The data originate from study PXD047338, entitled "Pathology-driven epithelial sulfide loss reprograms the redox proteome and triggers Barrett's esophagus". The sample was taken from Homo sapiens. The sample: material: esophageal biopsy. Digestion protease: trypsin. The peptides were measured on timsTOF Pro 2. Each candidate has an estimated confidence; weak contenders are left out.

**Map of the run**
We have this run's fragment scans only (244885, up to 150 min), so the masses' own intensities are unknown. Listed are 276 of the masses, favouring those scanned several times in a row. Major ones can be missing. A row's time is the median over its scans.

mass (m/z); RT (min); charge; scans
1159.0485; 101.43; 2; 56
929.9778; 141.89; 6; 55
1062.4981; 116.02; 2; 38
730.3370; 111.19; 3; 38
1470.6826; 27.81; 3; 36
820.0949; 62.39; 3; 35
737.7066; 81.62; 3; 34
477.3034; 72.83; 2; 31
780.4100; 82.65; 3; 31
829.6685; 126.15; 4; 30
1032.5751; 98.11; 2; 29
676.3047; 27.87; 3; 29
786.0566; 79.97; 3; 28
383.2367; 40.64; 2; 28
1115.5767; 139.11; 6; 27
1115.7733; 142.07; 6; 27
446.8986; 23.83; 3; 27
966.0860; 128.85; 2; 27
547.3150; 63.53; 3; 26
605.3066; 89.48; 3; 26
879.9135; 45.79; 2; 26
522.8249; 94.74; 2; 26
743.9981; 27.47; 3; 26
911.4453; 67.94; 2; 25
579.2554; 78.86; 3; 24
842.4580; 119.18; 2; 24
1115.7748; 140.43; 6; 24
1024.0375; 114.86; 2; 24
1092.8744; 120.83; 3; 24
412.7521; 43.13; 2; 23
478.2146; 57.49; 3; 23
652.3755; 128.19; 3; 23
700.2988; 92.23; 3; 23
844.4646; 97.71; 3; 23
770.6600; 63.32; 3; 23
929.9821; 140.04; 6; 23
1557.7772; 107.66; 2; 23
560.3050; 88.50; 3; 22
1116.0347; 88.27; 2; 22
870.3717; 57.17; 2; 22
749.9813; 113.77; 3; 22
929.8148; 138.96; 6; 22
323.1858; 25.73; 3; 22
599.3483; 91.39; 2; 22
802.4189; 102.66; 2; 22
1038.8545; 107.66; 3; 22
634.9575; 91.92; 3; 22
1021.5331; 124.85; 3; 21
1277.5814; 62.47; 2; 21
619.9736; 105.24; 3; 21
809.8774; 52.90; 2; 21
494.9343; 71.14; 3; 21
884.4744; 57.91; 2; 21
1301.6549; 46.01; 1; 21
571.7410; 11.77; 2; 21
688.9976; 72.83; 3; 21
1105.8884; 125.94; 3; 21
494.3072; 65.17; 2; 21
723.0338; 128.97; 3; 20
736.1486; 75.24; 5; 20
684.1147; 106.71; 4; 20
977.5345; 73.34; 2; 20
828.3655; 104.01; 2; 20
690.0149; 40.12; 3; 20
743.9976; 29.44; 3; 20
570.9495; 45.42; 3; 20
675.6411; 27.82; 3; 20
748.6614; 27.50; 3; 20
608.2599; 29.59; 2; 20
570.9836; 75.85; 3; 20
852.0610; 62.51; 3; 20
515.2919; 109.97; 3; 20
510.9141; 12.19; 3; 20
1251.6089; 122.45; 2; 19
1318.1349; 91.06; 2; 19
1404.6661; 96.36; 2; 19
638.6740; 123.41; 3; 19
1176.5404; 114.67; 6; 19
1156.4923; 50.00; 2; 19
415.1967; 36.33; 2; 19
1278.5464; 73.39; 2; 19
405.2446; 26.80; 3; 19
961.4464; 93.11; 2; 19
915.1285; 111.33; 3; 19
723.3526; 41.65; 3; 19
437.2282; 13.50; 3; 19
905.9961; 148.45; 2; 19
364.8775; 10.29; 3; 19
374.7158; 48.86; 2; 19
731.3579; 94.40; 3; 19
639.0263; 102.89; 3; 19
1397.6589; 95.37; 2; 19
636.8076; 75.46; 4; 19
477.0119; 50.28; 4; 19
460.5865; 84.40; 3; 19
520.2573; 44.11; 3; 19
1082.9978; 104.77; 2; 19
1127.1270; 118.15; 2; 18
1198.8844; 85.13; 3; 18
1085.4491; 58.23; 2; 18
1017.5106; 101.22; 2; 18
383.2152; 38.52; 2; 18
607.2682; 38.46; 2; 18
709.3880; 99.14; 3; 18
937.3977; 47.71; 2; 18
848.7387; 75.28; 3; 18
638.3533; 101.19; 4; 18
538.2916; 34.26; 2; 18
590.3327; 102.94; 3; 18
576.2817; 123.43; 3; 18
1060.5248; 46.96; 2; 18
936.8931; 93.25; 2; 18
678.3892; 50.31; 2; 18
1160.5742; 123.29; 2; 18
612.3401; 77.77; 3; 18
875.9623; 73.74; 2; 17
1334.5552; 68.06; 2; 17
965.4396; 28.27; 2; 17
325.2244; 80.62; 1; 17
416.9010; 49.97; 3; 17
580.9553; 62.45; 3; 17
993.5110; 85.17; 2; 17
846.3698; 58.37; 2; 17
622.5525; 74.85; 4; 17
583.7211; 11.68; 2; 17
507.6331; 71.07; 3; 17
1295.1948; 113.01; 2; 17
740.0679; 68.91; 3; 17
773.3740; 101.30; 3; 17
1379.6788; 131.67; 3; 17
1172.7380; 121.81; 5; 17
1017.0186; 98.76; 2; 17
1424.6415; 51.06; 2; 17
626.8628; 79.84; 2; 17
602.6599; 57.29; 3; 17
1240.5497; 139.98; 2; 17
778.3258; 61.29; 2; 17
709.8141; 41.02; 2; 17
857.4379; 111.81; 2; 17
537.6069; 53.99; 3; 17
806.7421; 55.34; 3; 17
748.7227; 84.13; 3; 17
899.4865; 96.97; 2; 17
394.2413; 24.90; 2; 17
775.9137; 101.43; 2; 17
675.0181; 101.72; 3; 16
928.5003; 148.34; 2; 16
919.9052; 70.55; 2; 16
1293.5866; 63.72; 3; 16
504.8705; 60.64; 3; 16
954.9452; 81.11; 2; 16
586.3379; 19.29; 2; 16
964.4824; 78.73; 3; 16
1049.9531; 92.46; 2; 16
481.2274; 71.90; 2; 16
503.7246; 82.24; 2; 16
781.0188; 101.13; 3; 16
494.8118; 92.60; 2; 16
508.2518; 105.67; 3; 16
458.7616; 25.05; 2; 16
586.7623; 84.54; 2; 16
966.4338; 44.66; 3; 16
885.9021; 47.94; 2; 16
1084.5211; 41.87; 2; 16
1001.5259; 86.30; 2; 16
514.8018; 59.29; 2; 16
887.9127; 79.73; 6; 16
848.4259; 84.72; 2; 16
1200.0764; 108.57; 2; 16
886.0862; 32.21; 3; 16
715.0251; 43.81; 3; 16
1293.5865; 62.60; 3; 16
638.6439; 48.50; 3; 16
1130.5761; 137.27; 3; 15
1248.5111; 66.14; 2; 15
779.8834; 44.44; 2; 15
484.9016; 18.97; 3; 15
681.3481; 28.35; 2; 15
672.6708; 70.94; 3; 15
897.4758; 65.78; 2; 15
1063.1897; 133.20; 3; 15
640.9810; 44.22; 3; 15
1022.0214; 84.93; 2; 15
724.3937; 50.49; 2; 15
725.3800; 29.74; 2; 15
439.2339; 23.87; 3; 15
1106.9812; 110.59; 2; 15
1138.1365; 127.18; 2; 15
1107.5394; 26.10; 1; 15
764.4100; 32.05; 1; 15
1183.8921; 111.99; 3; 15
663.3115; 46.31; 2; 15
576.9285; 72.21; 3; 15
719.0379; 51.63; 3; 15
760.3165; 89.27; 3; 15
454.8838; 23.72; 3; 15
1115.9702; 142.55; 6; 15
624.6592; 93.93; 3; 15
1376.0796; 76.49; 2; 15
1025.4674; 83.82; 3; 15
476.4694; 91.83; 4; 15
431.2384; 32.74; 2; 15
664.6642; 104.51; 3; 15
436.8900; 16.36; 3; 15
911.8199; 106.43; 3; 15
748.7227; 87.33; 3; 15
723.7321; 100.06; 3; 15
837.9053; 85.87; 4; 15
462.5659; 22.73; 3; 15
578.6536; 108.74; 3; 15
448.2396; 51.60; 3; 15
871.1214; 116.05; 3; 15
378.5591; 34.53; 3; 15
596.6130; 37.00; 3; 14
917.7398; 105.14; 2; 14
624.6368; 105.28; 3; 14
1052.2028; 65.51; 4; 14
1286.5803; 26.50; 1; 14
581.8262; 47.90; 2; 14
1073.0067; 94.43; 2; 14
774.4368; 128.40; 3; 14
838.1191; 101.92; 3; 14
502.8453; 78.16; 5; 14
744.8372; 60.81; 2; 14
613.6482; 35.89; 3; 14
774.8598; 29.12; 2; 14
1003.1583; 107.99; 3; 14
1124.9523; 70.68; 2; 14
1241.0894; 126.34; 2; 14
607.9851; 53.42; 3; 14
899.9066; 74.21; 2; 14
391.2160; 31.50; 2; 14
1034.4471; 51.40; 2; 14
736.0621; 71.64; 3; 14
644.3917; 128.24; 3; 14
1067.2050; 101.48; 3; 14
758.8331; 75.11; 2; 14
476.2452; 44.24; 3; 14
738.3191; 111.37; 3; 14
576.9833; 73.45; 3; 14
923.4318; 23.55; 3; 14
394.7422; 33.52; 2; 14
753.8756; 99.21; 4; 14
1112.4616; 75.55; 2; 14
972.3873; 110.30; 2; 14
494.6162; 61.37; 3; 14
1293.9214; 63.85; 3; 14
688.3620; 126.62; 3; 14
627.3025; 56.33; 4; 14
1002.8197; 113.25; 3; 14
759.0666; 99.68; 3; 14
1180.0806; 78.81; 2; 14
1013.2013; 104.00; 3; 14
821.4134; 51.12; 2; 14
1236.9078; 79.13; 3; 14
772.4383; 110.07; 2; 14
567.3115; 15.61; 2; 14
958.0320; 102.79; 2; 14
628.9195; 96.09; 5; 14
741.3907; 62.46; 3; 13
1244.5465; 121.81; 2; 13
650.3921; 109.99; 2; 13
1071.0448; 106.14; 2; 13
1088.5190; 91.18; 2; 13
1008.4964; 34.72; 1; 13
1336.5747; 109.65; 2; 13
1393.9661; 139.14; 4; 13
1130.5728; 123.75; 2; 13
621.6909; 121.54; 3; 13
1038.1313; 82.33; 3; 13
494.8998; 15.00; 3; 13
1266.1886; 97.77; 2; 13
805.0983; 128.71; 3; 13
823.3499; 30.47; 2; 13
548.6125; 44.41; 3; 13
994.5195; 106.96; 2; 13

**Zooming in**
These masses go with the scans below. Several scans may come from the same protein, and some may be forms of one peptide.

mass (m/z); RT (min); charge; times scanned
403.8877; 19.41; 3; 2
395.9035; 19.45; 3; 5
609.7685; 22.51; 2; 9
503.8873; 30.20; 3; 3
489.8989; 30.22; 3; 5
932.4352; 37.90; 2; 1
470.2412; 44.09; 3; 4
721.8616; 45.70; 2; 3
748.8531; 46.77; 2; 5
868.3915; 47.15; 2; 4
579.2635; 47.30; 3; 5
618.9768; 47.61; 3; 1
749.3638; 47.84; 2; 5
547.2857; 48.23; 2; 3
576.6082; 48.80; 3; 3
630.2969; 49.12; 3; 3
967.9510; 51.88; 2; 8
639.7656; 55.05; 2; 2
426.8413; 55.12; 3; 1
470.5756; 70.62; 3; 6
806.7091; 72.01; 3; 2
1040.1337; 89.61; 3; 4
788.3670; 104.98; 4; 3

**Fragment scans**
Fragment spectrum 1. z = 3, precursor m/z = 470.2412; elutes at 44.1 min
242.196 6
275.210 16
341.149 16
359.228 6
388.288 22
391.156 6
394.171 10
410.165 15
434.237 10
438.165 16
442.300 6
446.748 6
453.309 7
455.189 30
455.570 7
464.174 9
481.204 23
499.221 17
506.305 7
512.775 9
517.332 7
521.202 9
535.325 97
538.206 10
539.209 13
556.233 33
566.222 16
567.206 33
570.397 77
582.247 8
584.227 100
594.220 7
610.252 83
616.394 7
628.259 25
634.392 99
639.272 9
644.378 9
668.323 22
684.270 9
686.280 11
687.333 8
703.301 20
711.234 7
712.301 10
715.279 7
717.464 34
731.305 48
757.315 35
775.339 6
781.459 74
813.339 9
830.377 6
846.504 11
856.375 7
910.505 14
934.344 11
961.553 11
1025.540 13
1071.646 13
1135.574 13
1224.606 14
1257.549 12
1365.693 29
What each peak is: 275.21 is y2 +KK | 388.29 is y3 +L | 535.33 is y4 +M(ox) | 634.39 is y5 +V | 781.46 is y6 +F | 910.51 is y7 +E | 512.78 is y8²⁺ +N | 1224.61 is y10 +AE | 499.22 is b5 | 628.26 is b6 +E | 775.34 is b7 +F | 570.40 is y5-CH4SO | 717.46 is y6-CH4SO | 846.50 is y7-CH4SO | 446.75 is y7-H2O²⁺ | 1135.57 is y9-H2O | 481.20 is b5-H2O | 610.25 is b6-H2O | 757.32 is b7-H2O | 856.38 is b8-H2O
Putative IDs:
1. T(-h2o)TAENEFVM(ox)LKK: less likely, 30%
2. TT(-h2o)AENEFVM(ox)LKK: less likely, 30%
3. TTAE(-h2o)NEFVM(ox)LKK: less likely, 25%
Source protein: Keratin, type II cytoskeletal 5 (KRT5, P13647) (or a close relative), a common contaminant

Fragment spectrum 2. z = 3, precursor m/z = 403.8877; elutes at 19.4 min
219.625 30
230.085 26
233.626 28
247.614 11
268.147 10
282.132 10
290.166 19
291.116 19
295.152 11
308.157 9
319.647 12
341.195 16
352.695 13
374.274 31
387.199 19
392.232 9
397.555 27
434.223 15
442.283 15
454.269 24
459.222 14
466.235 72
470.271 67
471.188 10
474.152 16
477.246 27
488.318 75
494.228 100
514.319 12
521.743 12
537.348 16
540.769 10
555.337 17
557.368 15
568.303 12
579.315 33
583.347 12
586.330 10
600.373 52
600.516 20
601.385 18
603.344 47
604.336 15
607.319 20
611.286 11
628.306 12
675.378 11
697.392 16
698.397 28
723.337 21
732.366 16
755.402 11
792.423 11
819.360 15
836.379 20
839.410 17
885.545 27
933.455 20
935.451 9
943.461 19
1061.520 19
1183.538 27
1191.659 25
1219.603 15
What each peak is: 374.27 is y3 +VKK | 488.32 is y4 +N | 603.34 is y5 +D | 494.23 is b4 | 247.61 is b4²⁺ | 607.32 is b5 +I | 836.38 is b7 +DN | 935.45 is b8 +V | 295.15 is b5-H2O²⁺ | 819.36 is b7-NH3 | 459.22 is b8-H2O²⁺ | 466.24 is a4 | 579.32 is a5
Putative IDs:
1. LRAEIDNVKK + an aluminium ion in place of three protons (+23.958 Da) (site open): highly likely, 90%
Source protein: Keratin, type II cytoskeletal 5 (KRT5, P13647) (or a close relative), a common contaminant

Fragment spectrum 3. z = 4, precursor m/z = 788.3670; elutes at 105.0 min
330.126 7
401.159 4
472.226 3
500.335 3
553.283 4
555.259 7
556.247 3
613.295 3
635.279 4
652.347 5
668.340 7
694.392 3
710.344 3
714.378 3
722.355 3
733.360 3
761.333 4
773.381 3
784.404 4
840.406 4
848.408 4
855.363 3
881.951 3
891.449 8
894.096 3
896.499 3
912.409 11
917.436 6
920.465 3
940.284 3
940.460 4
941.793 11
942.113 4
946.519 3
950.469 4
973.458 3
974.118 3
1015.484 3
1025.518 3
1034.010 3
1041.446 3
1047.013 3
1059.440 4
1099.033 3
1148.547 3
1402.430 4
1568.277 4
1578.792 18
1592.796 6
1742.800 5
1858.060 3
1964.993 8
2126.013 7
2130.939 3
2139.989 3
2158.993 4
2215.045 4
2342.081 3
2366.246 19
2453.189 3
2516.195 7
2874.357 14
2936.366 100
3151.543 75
What each peak is: 555.26 is y4 | 668.34 is y5 +I | 912.41 is y7 +DE | 2516.20 is y21 | 917.44 is y23³⁺ +AY | 2936.37 is y25 +DA | 330.13 is b3 +DVD | 401.16 is b4 +A | 848.41 is y7-CH4SO | 2126.01 is y18-NH3 | 973.46 is b18-NH3²⁺
Putative IDs:
1. DVDAAYMNKVELEAKVDALM(diox)DEINFM(ox)K: less likely, 30%
2. something unlisted: more likely than not, 70%
Source protein: Keratin, type II cytoskeletal 5 (KRT5, P13647) (or a close relative), a common contaminant, if the peptide is right

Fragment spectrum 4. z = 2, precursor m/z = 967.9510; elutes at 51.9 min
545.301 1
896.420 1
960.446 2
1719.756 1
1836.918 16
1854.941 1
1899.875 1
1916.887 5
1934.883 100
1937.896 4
What each peak is: 545.30 is y5
Putative IDs:
1. SGGSRSFSTASAIT(ph)PSVSR: less likely, 15%
2. SGGSRSFS(ph)TASAITPSVSR: less likely, 10%
3. SGGSRSFSTAS(ph)AITPSVSR: less likely, 10%
4. SGGSRS(ph)FSTASAITPSVSR: less likely, 5%
5. something unlisted: about even, 60%
Source protein: Keratin, type II cytoskeletal 5 (KRT5, P13647) (or a close relative), a common contaminant, if the peptide is right

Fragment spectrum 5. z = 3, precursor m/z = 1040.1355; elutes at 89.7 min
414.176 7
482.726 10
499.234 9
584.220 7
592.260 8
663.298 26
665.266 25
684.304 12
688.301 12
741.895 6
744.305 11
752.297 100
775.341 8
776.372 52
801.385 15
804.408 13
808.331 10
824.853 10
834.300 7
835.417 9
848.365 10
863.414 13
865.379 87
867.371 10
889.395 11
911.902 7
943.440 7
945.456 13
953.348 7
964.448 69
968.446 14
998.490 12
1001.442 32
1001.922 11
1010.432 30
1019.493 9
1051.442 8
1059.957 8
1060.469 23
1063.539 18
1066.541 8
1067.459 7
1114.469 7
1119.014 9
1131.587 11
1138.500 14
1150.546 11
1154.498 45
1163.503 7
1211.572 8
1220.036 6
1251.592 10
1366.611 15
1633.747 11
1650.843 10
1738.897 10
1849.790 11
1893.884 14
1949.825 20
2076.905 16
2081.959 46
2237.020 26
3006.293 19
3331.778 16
What each peak is: 665.27 is y5 | 752.30 is y6 +S | 865.38 is y7 +L | 964.45 is y8 +V | 482.73 is y8²⁺ | 1150.55 is y10 +SV | 1251.59 is y11 +T | 1366.61 is y12 +D | 688.30 is y6-CH4SO | 801.39 is y7-CH4SO | 1051.44 is b9-H2O | 824.85 is b14-NH3²⁺ | 1849.79 is b16-H2O
Putative IDs:
1. MFFDAELSQMQTHVSDTSVVLSM(ox)DNNR: highly likely, 90%
Source protein: Keratin, type II cytoskeletal 5 (KRT5, P13647) (or a close relative), a common contaminant

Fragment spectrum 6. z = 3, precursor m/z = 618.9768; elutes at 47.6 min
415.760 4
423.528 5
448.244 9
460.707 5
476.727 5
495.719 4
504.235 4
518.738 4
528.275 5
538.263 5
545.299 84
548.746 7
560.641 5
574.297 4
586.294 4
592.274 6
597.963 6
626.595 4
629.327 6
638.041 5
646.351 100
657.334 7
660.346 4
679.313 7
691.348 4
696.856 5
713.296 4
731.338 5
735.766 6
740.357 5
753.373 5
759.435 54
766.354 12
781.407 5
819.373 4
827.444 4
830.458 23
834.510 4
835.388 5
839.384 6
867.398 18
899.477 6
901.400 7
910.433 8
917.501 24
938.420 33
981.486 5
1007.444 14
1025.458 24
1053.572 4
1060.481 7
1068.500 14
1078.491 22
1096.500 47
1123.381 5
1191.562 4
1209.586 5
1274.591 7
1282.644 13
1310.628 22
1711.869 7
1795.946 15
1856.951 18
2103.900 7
What each peak is: 448.24 is y4 | 545.30 is y5 +P | 646.35 is y6 +T | 759.44 is y7 +I | 830.46 is y8 +A | 917.50 is y9 +S | 827.44 is y16²⁺ | 679.31 is b7 | 766.35 is b8 +S | 867.40 is b9 +T | 938.42 is b10 +A | 1025.46 is b11 +S | 1096.50 is b12 +A | 548.75 is b12²⁺ | 1209.59 is b13 +I | 1310.63 is b14 +T | 528.28 is y5-NH3 | 629.33 is y6-NH3 | 899.48 is y9-H2O | 696.86 is y14-H2O²⁺ | 460.71 is b10-H2O²⁺ | 1007.44 is b11-H2O | 504.24 is b11-H2O²⁺ | 1078.49 is b12-H2O | 1191.56 is b13-H2O | 910.43 is a10 | 1068.50 is a12
Putative IDs:
1. SGGSRSFSTASAITPSVSR: almost certain, 99%
Source protein: Keratin, type II cytoskeletal 5 (KRT5, P13647) (or a close relative), a common contaminant

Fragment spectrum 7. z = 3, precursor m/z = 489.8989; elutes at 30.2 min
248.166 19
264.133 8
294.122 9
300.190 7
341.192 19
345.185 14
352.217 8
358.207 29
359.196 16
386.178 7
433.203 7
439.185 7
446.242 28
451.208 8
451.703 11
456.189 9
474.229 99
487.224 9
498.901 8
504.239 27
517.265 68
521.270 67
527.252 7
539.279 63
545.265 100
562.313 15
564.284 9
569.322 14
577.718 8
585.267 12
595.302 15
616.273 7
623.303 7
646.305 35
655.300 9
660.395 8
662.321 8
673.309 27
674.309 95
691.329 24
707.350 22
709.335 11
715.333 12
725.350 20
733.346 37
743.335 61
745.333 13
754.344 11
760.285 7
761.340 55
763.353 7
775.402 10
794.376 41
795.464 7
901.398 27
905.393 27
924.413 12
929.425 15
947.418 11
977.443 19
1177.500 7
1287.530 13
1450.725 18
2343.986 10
What each peak is: 358.21 is y3 +QT(-h2o)K | 521.27 is y4 +Y | 707.35 is y5 +W | 794.38 is y6 +S | 345.19 is b3 +SRT | 474.23 is b4 +E | 545.27 is b5 +A | 674.31 is b6 +E | 761.34 is b7 +S | 947.42 is b8 +W | 504.24 is y4-NH3 | 527.25 is b5-H2O | 264.13 is b5-H2O²⁺ | 743.34 is b7-H2O | 733.35 is a7
Putative IDs:
1. SRTEAESWYQT(-h2o)K: more likely than not, 80%
2. something unlisted: less likely, 20%
Source protein: Keratin, type II cytoskeletal 5 (KRT5, P13647) (or a close relative), a common contaminant, if the peptide is right

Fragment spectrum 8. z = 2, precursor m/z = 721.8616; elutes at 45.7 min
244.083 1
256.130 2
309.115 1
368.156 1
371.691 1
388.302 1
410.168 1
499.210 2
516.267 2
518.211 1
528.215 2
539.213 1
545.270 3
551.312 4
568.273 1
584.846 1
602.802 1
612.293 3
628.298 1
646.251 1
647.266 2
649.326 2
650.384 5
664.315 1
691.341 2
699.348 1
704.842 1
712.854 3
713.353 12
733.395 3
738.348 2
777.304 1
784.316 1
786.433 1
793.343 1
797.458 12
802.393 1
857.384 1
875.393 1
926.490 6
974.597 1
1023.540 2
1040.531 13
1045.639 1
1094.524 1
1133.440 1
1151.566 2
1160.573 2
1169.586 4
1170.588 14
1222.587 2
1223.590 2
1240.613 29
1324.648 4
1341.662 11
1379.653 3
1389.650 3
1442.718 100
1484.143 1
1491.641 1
What each peak is: 551.31 is y4 | 650.38 is y5 +V | 797.46 is y6 +F | 926.49 is y7 +E | 1040.53 is y8 +N | 1169.59 is y9 +E | 1240.61 is y10 +A | 1341.66 is y11 +T | 646.25 is b6 | 793.34 is b7 +F | 1151.57 is y9-H2O | 1222.59 is y10-H2O | 1223.59 is y10-NH3 | 612.29 is y10-NH3²⁺ | 1324.65 is y11-NH3 | 256.13 is b3-H2O | 499.21 is b5-H2O | 712.85 is p-H2O²⁺ | 713.35 is p-NH3²⁺ | 410.17 is int. FVM(diox) | 539.21 is int. EFVM(diox)
Putative IDs:
1. TTAENEFVM(diox)LKK: more likely than not, 80%
2. something unlisted: less likely, 20%
Source protein: Keratin, type II cytoskeletal 5 (KRT5, P13647) (or a close relative), a common contaminant, if the peptide is right

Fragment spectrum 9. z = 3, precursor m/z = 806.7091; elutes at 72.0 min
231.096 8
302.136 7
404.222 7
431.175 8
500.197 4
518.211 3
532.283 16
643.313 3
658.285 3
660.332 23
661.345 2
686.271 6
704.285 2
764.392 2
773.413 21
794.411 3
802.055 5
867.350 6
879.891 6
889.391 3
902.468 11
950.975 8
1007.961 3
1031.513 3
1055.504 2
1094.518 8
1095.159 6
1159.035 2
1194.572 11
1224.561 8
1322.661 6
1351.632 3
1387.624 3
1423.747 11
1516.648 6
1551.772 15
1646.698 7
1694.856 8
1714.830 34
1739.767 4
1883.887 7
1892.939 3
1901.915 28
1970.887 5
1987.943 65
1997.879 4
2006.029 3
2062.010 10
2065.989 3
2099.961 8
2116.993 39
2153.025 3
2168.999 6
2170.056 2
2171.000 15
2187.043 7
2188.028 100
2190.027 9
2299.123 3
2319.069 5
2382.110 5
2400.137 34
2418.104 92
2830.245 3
What each peak is: 404.22 is y4 | 532.28 is y5 +Q | 660.33 is y6 +Q | 773.41 is y7 +L | 902.47 is y8 +E | 1031.51 is y9 +E | 1194.57 is y10 +Y | 1322.66 is y11 +K | 1551.77 is y13 +QT | 1714.83 is y14 +Y | 950.98 is y15²⁺ +W | 1987.94 is y16 +S | 2116.99 is y17 +E | 2188.03 is y18 +A | 1094.52 is y18²⁺ | 1159.04 is y19²⁺ +E | 231.10 is b2 +TE | 302.14 is b3 +A | 431.18 is b4 +E | 518.21 is b5 +S | 704.29 is b6 +W | 867.35 is b7 +Y | 1224.56 is b10 +QTK | 1387.62 is b11 +Y | 1516.65 is b12 +E | 879.89 is b14²⁺ +EL | 1007.96 is b16²⁺ +QQ | 643.31 is y6-NH3 | 1883.89 is y15-NH3 | 1970.89 is y16-NH3 | 2099.96 is y17-NH3 | 2170.06 is y18-H2O | 2171.00 is y18-NH3 | 500.20 is b5-H2O | 686.27 is b6-H2O | 1997.88 is b16-NH3 | 2169.00 is b18-H2O | 2418.10 is p
Putative IDs:
1. TEAESWYQTKYEELQQTAGR: almost certain, 99%
Source protein: Keratin, type II cytoskeletal 5 (KRT5, P13647) (or a close relative), a common contaminant

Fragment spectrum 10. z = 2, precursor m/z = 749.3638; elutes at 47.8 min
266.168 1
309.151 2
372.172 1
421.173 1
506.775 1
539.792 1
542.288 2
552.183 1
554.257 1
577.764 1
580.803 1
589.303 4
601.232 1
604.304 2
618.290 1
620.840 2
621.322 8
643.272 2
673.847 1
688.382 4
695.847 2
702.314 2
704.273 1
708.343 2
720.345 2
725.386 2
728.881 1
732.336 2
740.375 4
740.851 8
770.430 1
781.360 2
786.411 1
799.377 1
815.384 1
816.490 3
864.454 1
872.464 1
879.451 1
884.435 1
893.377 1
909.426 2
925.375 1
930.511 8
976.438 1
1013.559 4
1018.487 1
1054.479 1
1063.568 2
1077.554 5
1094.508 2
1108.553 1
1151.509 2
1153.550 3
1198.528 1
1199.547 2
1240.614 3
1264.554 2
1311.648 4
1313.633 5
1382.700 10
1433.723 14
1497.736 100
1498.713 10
What each peak is: 688.38 is y6 | 816.49 is y7 +K | 930.51 is y8 +N | 1077.55 is y9 +M(ox) | 1240.61 is y10 +Y | 1311.65 is y11 +A | 1382.70 is y12 +A | 421.17 is b4 | 909.43 is b8 | 1013.56 is y9-CH4SO | 740.38 is p-H2O²⁺ | 740.85 is p-NH3²⁺ | 372.17 is int. ELE
Putative IDs:
1. DAAYM(ox)NKVELEAK: almost certain, 99%
Source protein: Keratin, type II cytoskeletal 5 (KRT5, P13647) (or a close relative), a common contaminant

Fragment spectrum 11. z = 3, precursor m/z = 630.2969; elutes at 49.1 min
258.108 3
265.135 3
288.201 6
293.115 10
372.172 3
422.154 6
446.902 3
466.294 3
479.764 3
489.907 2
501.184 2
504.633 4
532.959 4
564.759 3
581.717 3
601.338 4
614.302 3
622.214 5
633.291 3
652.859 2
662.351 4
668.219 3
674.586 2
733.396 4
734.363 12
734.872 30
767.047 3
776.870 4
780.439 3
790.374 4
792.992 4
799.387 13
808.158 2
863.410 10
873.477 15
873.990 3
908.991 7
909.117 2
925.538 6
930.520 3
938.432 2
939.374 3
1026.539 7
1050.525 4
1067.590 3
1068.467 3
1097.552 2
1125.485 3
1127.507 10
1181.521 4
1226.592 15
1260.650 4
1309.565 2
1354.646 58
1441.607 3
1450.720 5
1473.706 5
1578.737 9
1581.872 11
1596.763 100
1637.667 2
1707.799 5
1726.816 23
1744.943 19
What each peak is: 288.20 is y2 +LR | 1097.55 is y10 | 1226.59 is y11 +Q(deam) | 1354.65 is y12 +Q | 734.36 is y13²⁺ +L | 1596.76 is y14 +E | 863.41 is y15²⁺ +E | 293.12 is b2 +YE | 422.15 is b3 +E | 1450.72 is y13-NH3 | 1578.74 is y14-H2O | 790.37 is y14-NH3²⁺ | 1707.80 is y15-H2O | 258.11 is int. QQ(deam)
Putative IDs:
1. YEELQQ(deam)TAGRHGDDLR: more likely than not, 75%
2. YEELQ(deam)QTAGRHGDDLR: less likely, 10%
3. something unlisted: less likely, 15%
Source protein: Keratin, type II cytoskeletal 5 (KRT5, P13647) (or a close relative), a common contaminant

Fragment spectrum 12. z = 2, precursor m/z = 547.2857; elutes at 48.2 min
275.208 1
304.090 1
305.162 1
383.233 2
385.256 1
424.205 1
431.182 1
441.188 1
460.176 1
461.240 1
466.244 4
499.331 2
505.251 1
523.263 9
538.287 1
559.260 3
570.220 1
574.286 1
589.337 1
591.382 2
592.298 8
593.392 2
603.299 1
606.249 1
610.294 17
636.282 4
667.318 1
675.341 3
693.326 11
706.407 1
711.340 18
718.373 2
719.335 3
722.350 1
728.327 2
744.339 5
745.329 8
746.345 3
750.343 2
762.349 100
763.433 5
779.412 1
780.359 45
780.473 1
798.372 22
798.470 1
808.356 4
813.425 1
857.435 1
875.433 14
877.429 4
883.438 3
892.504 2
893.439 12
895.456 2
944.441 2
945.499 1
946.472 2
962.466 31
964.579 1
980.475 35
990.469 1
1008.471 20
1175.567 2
What each peak is: 466.24 is y4 | 523.26 is y5 +G | 610.29 is y6 +S | 711.34 is y7 +T | 780.36 is y8 +S(-h2o) | 893.44 is y9 +I | 980.48 is y10 +S | 383.23 is b4 | 305.16 is y2-NH3 | 505.25 is y5-H2O | 693.33 is y7-H2O | 762.35 is y8-H2O | 875.43 is y9-H2O | 962.47 is y10-H2O | 538.29 is p-H2O²⁺
Putative IDs:
1. ISIS(-h2o)TSGGSFR: highly likely, 85%
2. something unlisted: less likely, 15%
Source protein: Keratin, type II cytoskeletal 5 (KRT5, P13647) (or a close relative), a common contaminant

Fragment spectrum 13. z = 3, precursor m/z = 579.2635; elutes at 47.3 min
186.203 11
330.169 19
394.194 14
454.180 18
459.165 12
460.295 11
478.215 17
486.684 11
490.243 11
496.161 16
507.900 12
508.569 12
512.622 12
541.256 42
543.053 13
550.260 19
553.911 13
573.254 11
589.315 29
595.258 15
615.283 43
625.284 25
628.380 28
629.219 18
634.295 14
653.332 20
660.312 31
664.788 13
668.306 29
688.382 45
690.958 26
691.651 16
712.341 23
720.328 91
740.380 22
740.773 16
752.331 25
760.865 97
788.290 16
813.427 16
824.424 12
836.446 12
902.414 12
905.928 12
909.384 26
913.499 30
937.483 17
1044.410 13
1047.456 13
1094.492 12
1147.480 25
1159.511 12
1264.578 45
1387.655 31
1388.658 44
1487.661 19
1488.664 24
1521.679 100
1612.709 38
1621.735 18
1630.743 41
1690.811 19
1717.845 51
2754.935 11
What each peak is: 589.32 is y5 | 688.38 is y6 +V | 1521.68 is y13 | 507.90 is y13³⁺ | 496.16 is b5 | 1147.48 is b10 | 330.17 is y3-NH3 | 913.50 is y8-NH3 | 752.33 is y13-H2O²⁺ | 573.25 is p-H2O³⁺
Putative IDs:
1. DVDAAYM(ox)NKVELEAK + an aluminium ion in place of three protons (+23.958 Da) (site open): less likely, 35%
2. something unlisted: more likely than not, 65%
Source protein: Keratin, type II cytoskeletal 5 (KRT5, P13647) (or a close relative), a common contaminant, if the peptide is right

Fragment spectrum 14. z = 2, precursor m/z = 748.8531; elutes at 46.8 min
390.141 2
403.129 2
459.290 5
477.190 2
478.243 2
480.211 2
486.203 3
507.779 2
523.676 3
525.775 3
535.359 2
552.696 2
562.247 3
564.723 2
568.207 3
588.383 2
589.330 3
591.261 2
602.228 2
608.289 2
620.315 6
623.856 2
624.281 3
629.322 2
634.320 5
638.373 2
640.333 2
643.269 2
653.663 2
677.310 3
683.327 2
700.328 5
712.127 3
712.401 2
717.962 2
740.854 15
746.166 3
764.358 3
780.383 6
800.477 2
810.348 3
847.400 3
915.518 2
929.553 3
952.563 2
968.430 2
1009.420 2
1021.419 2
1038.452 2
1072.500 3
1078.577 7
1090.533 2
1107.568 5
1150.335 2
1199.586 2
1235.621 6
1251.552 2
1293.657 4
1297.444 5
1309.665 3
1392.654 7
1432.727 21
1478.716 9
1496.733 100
What each peak is: 780.38 is y6 | 1107.57 is y9 +DLV | 1235.62 is y10 +Q | 390.14 is b3 +NM(ox)Q | 634.32 is y5-NH3 | 1090.53 is y9-NH3 | 683.33 is y11-NH3²⁺
Putative IDs:
1. NM(ox)QDLVEDFKNK: highly likely, 90%
Source protein: Keratin, type II cytoskeletal 5 (KRT5, P13647) (or a close relative), a common contaminant

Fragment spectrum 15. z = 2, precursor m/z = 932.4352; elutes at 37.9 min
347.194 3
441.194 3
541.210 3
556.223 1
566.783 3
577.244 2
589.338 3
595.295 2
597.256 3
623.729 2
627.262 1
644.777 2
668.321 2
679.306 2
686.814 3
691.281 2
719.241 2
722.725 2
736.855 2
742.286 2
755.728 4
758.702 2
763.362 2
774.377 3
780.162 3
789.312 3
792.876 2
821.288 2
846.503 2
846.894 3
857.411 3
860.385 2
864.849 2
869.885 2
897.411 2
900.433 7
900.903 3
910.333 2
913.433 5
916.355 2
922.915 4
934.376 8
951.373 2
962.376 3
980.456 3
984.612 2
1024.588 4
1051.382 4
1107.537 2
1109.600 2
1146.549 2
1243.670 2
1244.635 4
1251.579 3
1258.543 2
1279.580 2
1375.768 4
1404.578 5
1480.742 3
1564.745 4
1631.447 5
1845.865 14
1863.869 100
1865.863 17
What each peak is: none
Putative IDs: not identified

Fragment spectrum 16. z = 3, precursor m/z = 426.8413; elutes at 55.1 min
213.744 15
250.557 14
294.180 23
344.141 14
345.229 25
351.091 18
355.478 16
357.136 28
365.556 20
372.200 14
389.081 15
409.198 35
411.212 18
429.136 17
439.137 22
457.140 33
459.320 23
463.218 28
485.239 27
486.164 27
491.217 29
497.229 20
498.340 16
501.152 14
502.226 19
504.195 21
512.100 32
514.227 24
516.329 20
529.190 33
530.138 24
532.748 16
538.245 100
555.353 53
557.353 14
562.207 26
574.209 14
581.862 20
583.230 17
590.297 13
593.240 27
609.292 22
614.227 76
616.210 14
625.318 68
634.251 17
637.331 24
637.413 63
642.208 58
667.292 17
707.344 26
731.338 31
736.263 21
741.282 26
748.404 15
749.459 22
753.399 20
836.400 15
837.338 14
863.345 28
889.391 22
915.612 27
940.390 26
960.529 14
What each peak is: none
Putative IDs: not identified

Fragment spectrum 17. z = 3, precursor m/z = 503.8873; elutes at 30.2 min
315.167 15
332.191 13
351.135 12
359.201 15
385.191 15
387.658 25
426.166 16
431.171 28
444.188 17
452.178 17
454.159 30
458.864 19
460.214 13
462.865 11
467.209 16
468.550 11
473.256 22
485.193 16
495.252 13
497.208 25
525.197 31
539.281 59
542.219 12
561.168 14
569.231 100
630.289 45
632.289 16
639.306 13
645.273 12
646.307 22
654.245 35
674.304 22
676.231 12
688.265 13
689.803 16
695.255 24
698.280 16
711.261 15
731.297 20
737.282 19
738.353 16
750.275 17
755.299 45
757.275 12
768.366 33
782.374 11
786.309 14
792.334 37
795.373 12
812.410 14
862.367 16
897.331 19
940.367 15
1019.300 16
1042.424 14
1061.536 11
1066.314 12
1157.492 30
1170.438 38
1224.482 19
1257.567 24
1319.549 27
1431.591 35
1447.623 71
What each peak is: none
Putative IDs: no reliable match

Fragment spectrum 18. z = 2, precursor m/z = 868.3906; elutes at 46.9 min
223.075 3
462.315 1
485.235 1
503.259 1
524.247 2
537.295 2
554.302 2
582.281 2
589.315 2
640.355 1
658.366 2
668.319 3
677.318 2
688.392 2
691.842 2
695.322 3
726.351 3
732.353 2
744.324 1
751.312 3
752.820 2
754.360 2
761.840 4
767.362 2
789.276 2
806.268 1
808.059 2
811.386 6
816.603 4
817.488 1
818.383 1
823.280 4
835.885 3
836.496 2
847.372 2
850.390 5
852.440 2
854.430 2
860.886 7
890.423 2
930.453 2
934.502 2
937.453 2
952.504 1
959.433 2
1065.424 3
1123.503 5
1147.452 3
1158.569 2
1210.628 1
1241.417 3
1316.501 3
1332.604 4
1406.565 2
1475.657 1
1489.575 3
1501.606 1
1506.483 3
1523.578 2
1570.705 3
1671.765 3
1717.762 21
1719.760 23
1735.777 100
What each peak is: none
Putative IDs: no reliable match

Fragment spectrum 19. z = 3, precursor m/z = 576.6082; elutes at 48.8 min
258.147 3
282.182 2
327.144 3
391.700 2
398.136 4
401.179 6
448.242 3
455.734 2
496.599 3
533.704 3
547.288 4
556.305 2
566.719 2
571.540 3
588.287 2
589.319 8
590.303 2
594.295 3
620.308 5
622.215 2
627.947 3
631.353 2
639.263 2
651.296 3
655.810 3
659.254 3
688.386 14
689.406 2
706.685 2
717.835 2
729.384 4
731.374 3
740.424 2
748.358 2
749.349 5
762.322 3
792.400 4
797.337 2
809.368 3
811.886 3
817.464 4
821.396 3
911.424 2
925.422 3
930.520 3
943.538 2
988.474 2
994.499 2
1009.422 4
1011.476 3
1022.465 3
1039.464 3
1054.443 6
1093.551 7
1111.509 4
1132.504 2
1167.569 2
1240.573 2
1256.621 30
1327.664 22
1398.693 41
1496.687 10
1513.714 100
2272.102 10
What each peak is: 589.32 is y5 | 688.39 is y6 +V | 930.52 is y8 +NK | 1093.55 is y9 +M(diox) | 547.29 is y9²⁺ | 1256.62 is y10 +Y | 1327.66 is y11 +A | 1398.69 is y12 +A | 1513.71 is y13 +D | 620.31 is y10-NH3²⁺ | 655.81 is y11-NH3²⁺ | 1496.69 is y13-NH3 | 748.36 is y13-H2O²⁺ | 398.14 is int. AYM(diox)
Putative IDs:
1. DVDAAYM(diox)NKVELEAK: highly likely, 90%
Source protein: Keratin, type II cytoskeletal 5 (KRT5, P13647) (or a close relative), a common contaminant

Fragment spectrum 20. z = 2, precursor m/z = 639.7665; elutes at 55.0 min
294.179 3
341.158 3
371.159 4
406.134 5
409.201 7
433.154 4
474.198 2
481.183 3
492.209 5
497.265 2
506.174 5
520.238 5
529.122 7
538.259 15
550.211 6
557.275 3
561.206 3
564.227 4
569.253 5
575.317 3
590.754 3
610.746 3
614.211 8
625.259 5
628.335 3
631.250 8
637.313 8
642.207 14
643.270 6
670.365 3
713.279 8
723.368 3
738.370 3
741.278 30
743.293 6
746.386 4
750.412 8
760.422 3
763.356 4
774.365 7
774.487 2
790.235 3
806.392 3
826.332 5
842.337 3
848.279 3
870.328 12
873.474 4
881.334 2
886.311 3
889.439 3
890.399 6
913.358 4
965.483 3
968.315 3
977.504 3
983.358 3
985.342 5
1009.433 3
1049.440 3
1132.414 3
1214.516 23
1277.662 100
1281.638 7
What each peak is: 294.18 is y2 +FK | 409.20 is y3 +D | 637.31 is y5 +VE | 529.12 is b4 | 642.21 is b5 +L | 741.28 is b6 +V | 870.33 is b7 +E | 985.34 is b8 +D | 1132.41 is b9 +F | 520.24 is y4-H2O | 968.32 is b8-NH3 | 614.21 is a5 | 713.28 is a6 | 631.25 is p-NH3²⁺ | 481.18 is int. D(al)LVE
Putative IDs:
1. NM(ox)QDLVEDFK with an aluminium ion in place of three protons (+23.958 Da) (unlocalised): highly likely, 90%
Source protein: Keratin, type II cytoskeletal 5 (KRT5, P13647) (or a close relative), a common contaminant

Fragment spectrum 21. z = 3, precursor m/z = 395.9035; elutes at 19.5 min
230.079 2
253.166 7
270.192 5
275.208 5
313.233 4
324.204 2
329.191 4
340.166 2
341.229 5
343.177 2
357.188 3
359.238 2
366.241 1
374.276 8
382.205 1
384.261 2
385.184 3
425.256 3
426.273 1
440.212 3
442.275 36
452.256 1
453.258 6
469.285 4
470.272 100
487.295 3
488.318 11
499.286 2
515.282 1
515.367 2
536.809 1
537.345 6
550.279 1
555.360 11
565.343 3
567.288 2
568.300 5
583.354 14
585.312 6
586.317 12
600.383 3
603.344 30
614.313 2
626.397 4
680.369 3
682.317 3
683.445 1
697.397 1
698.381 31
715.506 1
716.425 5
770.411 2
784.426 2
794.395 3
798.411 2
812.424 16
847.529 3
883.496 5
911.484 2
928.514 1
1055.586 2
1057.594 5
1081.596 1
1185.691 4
Compared with scan 2, the neutral mass is about 23.95 Da lighter. Shared peaks include scan 2's y3, y4 and y5. Shifted by that mass: scan 2's b4 to 470.27, b5 to 583.35, b7 to 812.42, b8 to 911.48.
What each peak is: 275.21 is y2 +KK | 374.28 is y3 +V | 488.32 is y4 +N | 603.34 is y5 +D | 716.43 is y6 +I | 536.81 is y9²⁺ +RAE | 270.19 is b2 +LR | 341.23 is b3 +A | 470.27 is b4 +E | 583.35 is b5 +I | 698.38 is b6 +D | 812.42 is b7 +N | 911.48 is b8 +V | 586.32 is y5-NH3 | 1055.59 is y9-NH3 | 253.17 is b2-NH3 | 324.20 is b3-NH3 | 452.26 is b4-H2O | 565.34 is b5-H2O | 680.37 is b6-H2O | 313.23 is a3 | 442.28 is a4 | 555.36 is a5 | 784.43 is a7 | 883.50 is a8 | 1185.69 is p | 230.08 is int. DN | 357.19 is int. RAE
Putative IDs:
1. LRAEIDNVKK: almost certain, 99%
Source protein: Keratin, type II cytoskeletal 5 (KRT5, P13647) (or a close relative), a common contaminant

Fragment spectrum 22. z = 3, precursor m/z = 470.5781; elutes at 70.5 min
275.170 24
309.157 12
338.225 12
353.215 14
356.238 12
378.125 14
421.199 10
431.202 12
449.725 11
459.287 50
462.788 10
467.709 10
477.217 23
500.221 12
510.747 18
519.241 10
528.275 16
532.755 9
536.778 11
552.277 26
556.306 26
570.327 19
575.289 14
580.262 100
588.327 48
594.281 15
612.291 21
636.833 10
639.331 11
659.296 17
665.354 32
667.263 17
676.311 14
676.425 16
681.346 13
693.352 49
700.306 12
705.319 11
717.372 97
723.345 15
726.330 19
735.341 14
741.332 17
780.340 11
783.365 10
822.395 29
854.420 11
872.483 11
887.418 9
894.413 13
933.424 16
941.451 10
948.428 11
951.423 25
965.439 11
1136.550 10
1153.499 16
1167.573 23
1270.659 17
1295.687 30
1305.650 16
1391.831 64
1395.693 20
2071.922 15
What each peak is: 275.17 is y2 +QK | 459.29 is y4 +AL | 588.33 is y5 +E | 741.33 is y6 +E(al) | 854.42 is y7 +L | 1167.57 is y10 +LAE | 1295.69 is y11 +K | 556.31 is b5 | 822.40 is b7 +LE(al) | 951.42 is b8 +E | 570.33 is y5-H2O | 965.44 is y8-H2O | 519.24 is y9-NH3²⁺ | 575.29 is y10-H2O²⁺ | 639.33 is y11-H2O²⁺ | 338.23 is b3-H2O | 933.42 is b8-H2O | 467.71 is b8-NH3²⁺
Putative IDs:
1. NKLAELEEALQK, carrying an aluminium ion in place of three protons (+23.958 Da) at an undetermined site: highly likely, 90%
Source protein: Keratin, type II cytoskeletal 5 (KRT5, P13647) (or a close relative), a common contaminant

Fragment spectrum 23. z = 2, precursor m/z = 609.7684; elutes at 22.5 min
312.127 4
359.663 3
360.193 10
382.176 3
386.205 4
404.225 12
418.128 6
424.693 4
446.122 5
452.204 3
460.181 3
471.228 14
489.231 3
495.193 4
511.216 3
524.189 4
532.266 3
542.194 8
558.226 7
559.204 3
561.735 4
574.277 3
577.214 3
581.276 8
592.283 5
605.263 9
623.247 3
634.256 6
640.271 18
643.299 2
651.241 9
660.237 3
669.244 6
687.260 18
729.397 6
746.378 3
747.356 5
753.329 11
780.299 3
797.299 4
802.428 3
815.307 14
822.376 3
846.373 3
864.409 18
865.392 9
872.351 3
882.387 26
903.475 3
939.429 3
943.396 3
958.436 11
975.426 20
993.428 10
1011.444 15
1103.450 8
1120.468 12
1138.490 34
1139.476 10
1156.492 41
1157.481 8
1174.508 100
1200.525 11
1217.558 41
What each peak is: none
Putative IDs: none found

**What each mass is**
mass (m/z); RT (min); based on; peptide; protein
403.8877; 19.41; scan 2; LRAEIDNVKK with an aluminium ion in place of three protons (+23.958 Da); the site is not settled; KRT5 (or a close relative), a contaminant
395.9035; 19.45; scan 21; LRAEIDNVKK; KRT5 (or a close relative), a contaminant
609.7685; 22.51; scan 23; unknown; -
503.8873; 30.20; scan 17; unknown; -
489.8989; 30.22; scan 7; SRTEAESWYQT(-h2o)K (uncertain); KRT5 (or a close relative), a contaminant, if the peptide is right
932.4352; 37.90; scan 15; unknown; -
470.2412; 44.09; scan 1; T(-h2o)TAENEFVM(ox)LKK (site uncertain); KRT5 (or a close relative), a contaminant
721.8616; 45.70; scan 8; TTAENEFVM(diox)LKK (uncertain); KRT5 (or a close relative), a contaminant, if the peptide is right
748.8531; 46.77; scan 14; NM(ox)QDLVEDFKNK; KRT5 (or a close relative), a contaminant
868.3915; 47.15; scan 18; unknown; -
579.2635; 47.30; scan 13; DVDAAYM(ox)NKVELEAK, carrying an aluminium ion in place of three protons (+23.958 Da) at an undetermined site (only a guess); KRT5 (or a close relative), a contaminant, if the peptide is right
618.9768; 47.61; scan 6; SGGSRSFSTASAITPSVSR; KRT5 (or a close relative), a contaminant
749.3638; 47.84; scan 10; DAAYM(ox)NKVELEAK; KRT5 (or a close relative), a contaminant
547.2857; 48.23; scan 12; ISIS(-h2o)TSGGSFR; KRT5 (or a close relative), a contaminant
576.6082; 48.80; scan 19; DVDAAYM(diox)NKVELEAK; KRT5 (or a close relative), a contaminant
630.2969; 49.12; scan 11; YEELQQ(deam)TAGRHGDDLR (site uncertain); KRT5 (or a close relative), a contaminant
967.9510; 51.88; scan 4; SGGSRSFSTASAIT(ph)PSVSR (only a guess); KRT5 (or a close relative), a contaminant, if the peptide is right
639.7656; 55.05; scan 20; NM(ox)QDLVEDFK with an aluminium ion in place of three protons (+23.958 Da) (unlocalised); KRT5 (or a close relative), a contaminant
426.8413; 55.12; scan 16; unknown; -
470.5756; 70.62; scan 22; NKLAELEEALQK with an aluminium ion in place of three protons (+23.958 Da); the site is not settled; KRT5 (or a close relative), a contaminant
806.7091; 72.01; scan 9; TEAESWYQTKYEELQQTAGR; KRT5 (or a close relative), a contaminant
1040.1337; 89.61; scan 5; MFFDAELSQMQTHVSDTSVVLSM(ox)DNNR; KRT5 (or a close relative), a contaminant
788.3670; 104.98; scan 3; DVDAAYMNKVELEAKVDALM(diox)DEINFM(ox)K (only a guess); KRT5 (or a close relative), a contaminant, if the peptide is right

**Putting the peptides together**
- Scans 1, 2, 5, 6, 9, 10, 11, 12, 14, 19, 20, 21 and 22: 12 peptides of Keratin, type II cytoskeletal 5 (KRT5, P13647), a common contaminant. These scans cover residues 11-29, 74-84, 246-257, 266-292, 305-331, 355-380, 396-405 and 430-441 of its 590 residues. 2 of the peptides could also come from a close relative. Scans 3, 4, 7, 8 and 13 may belong here too.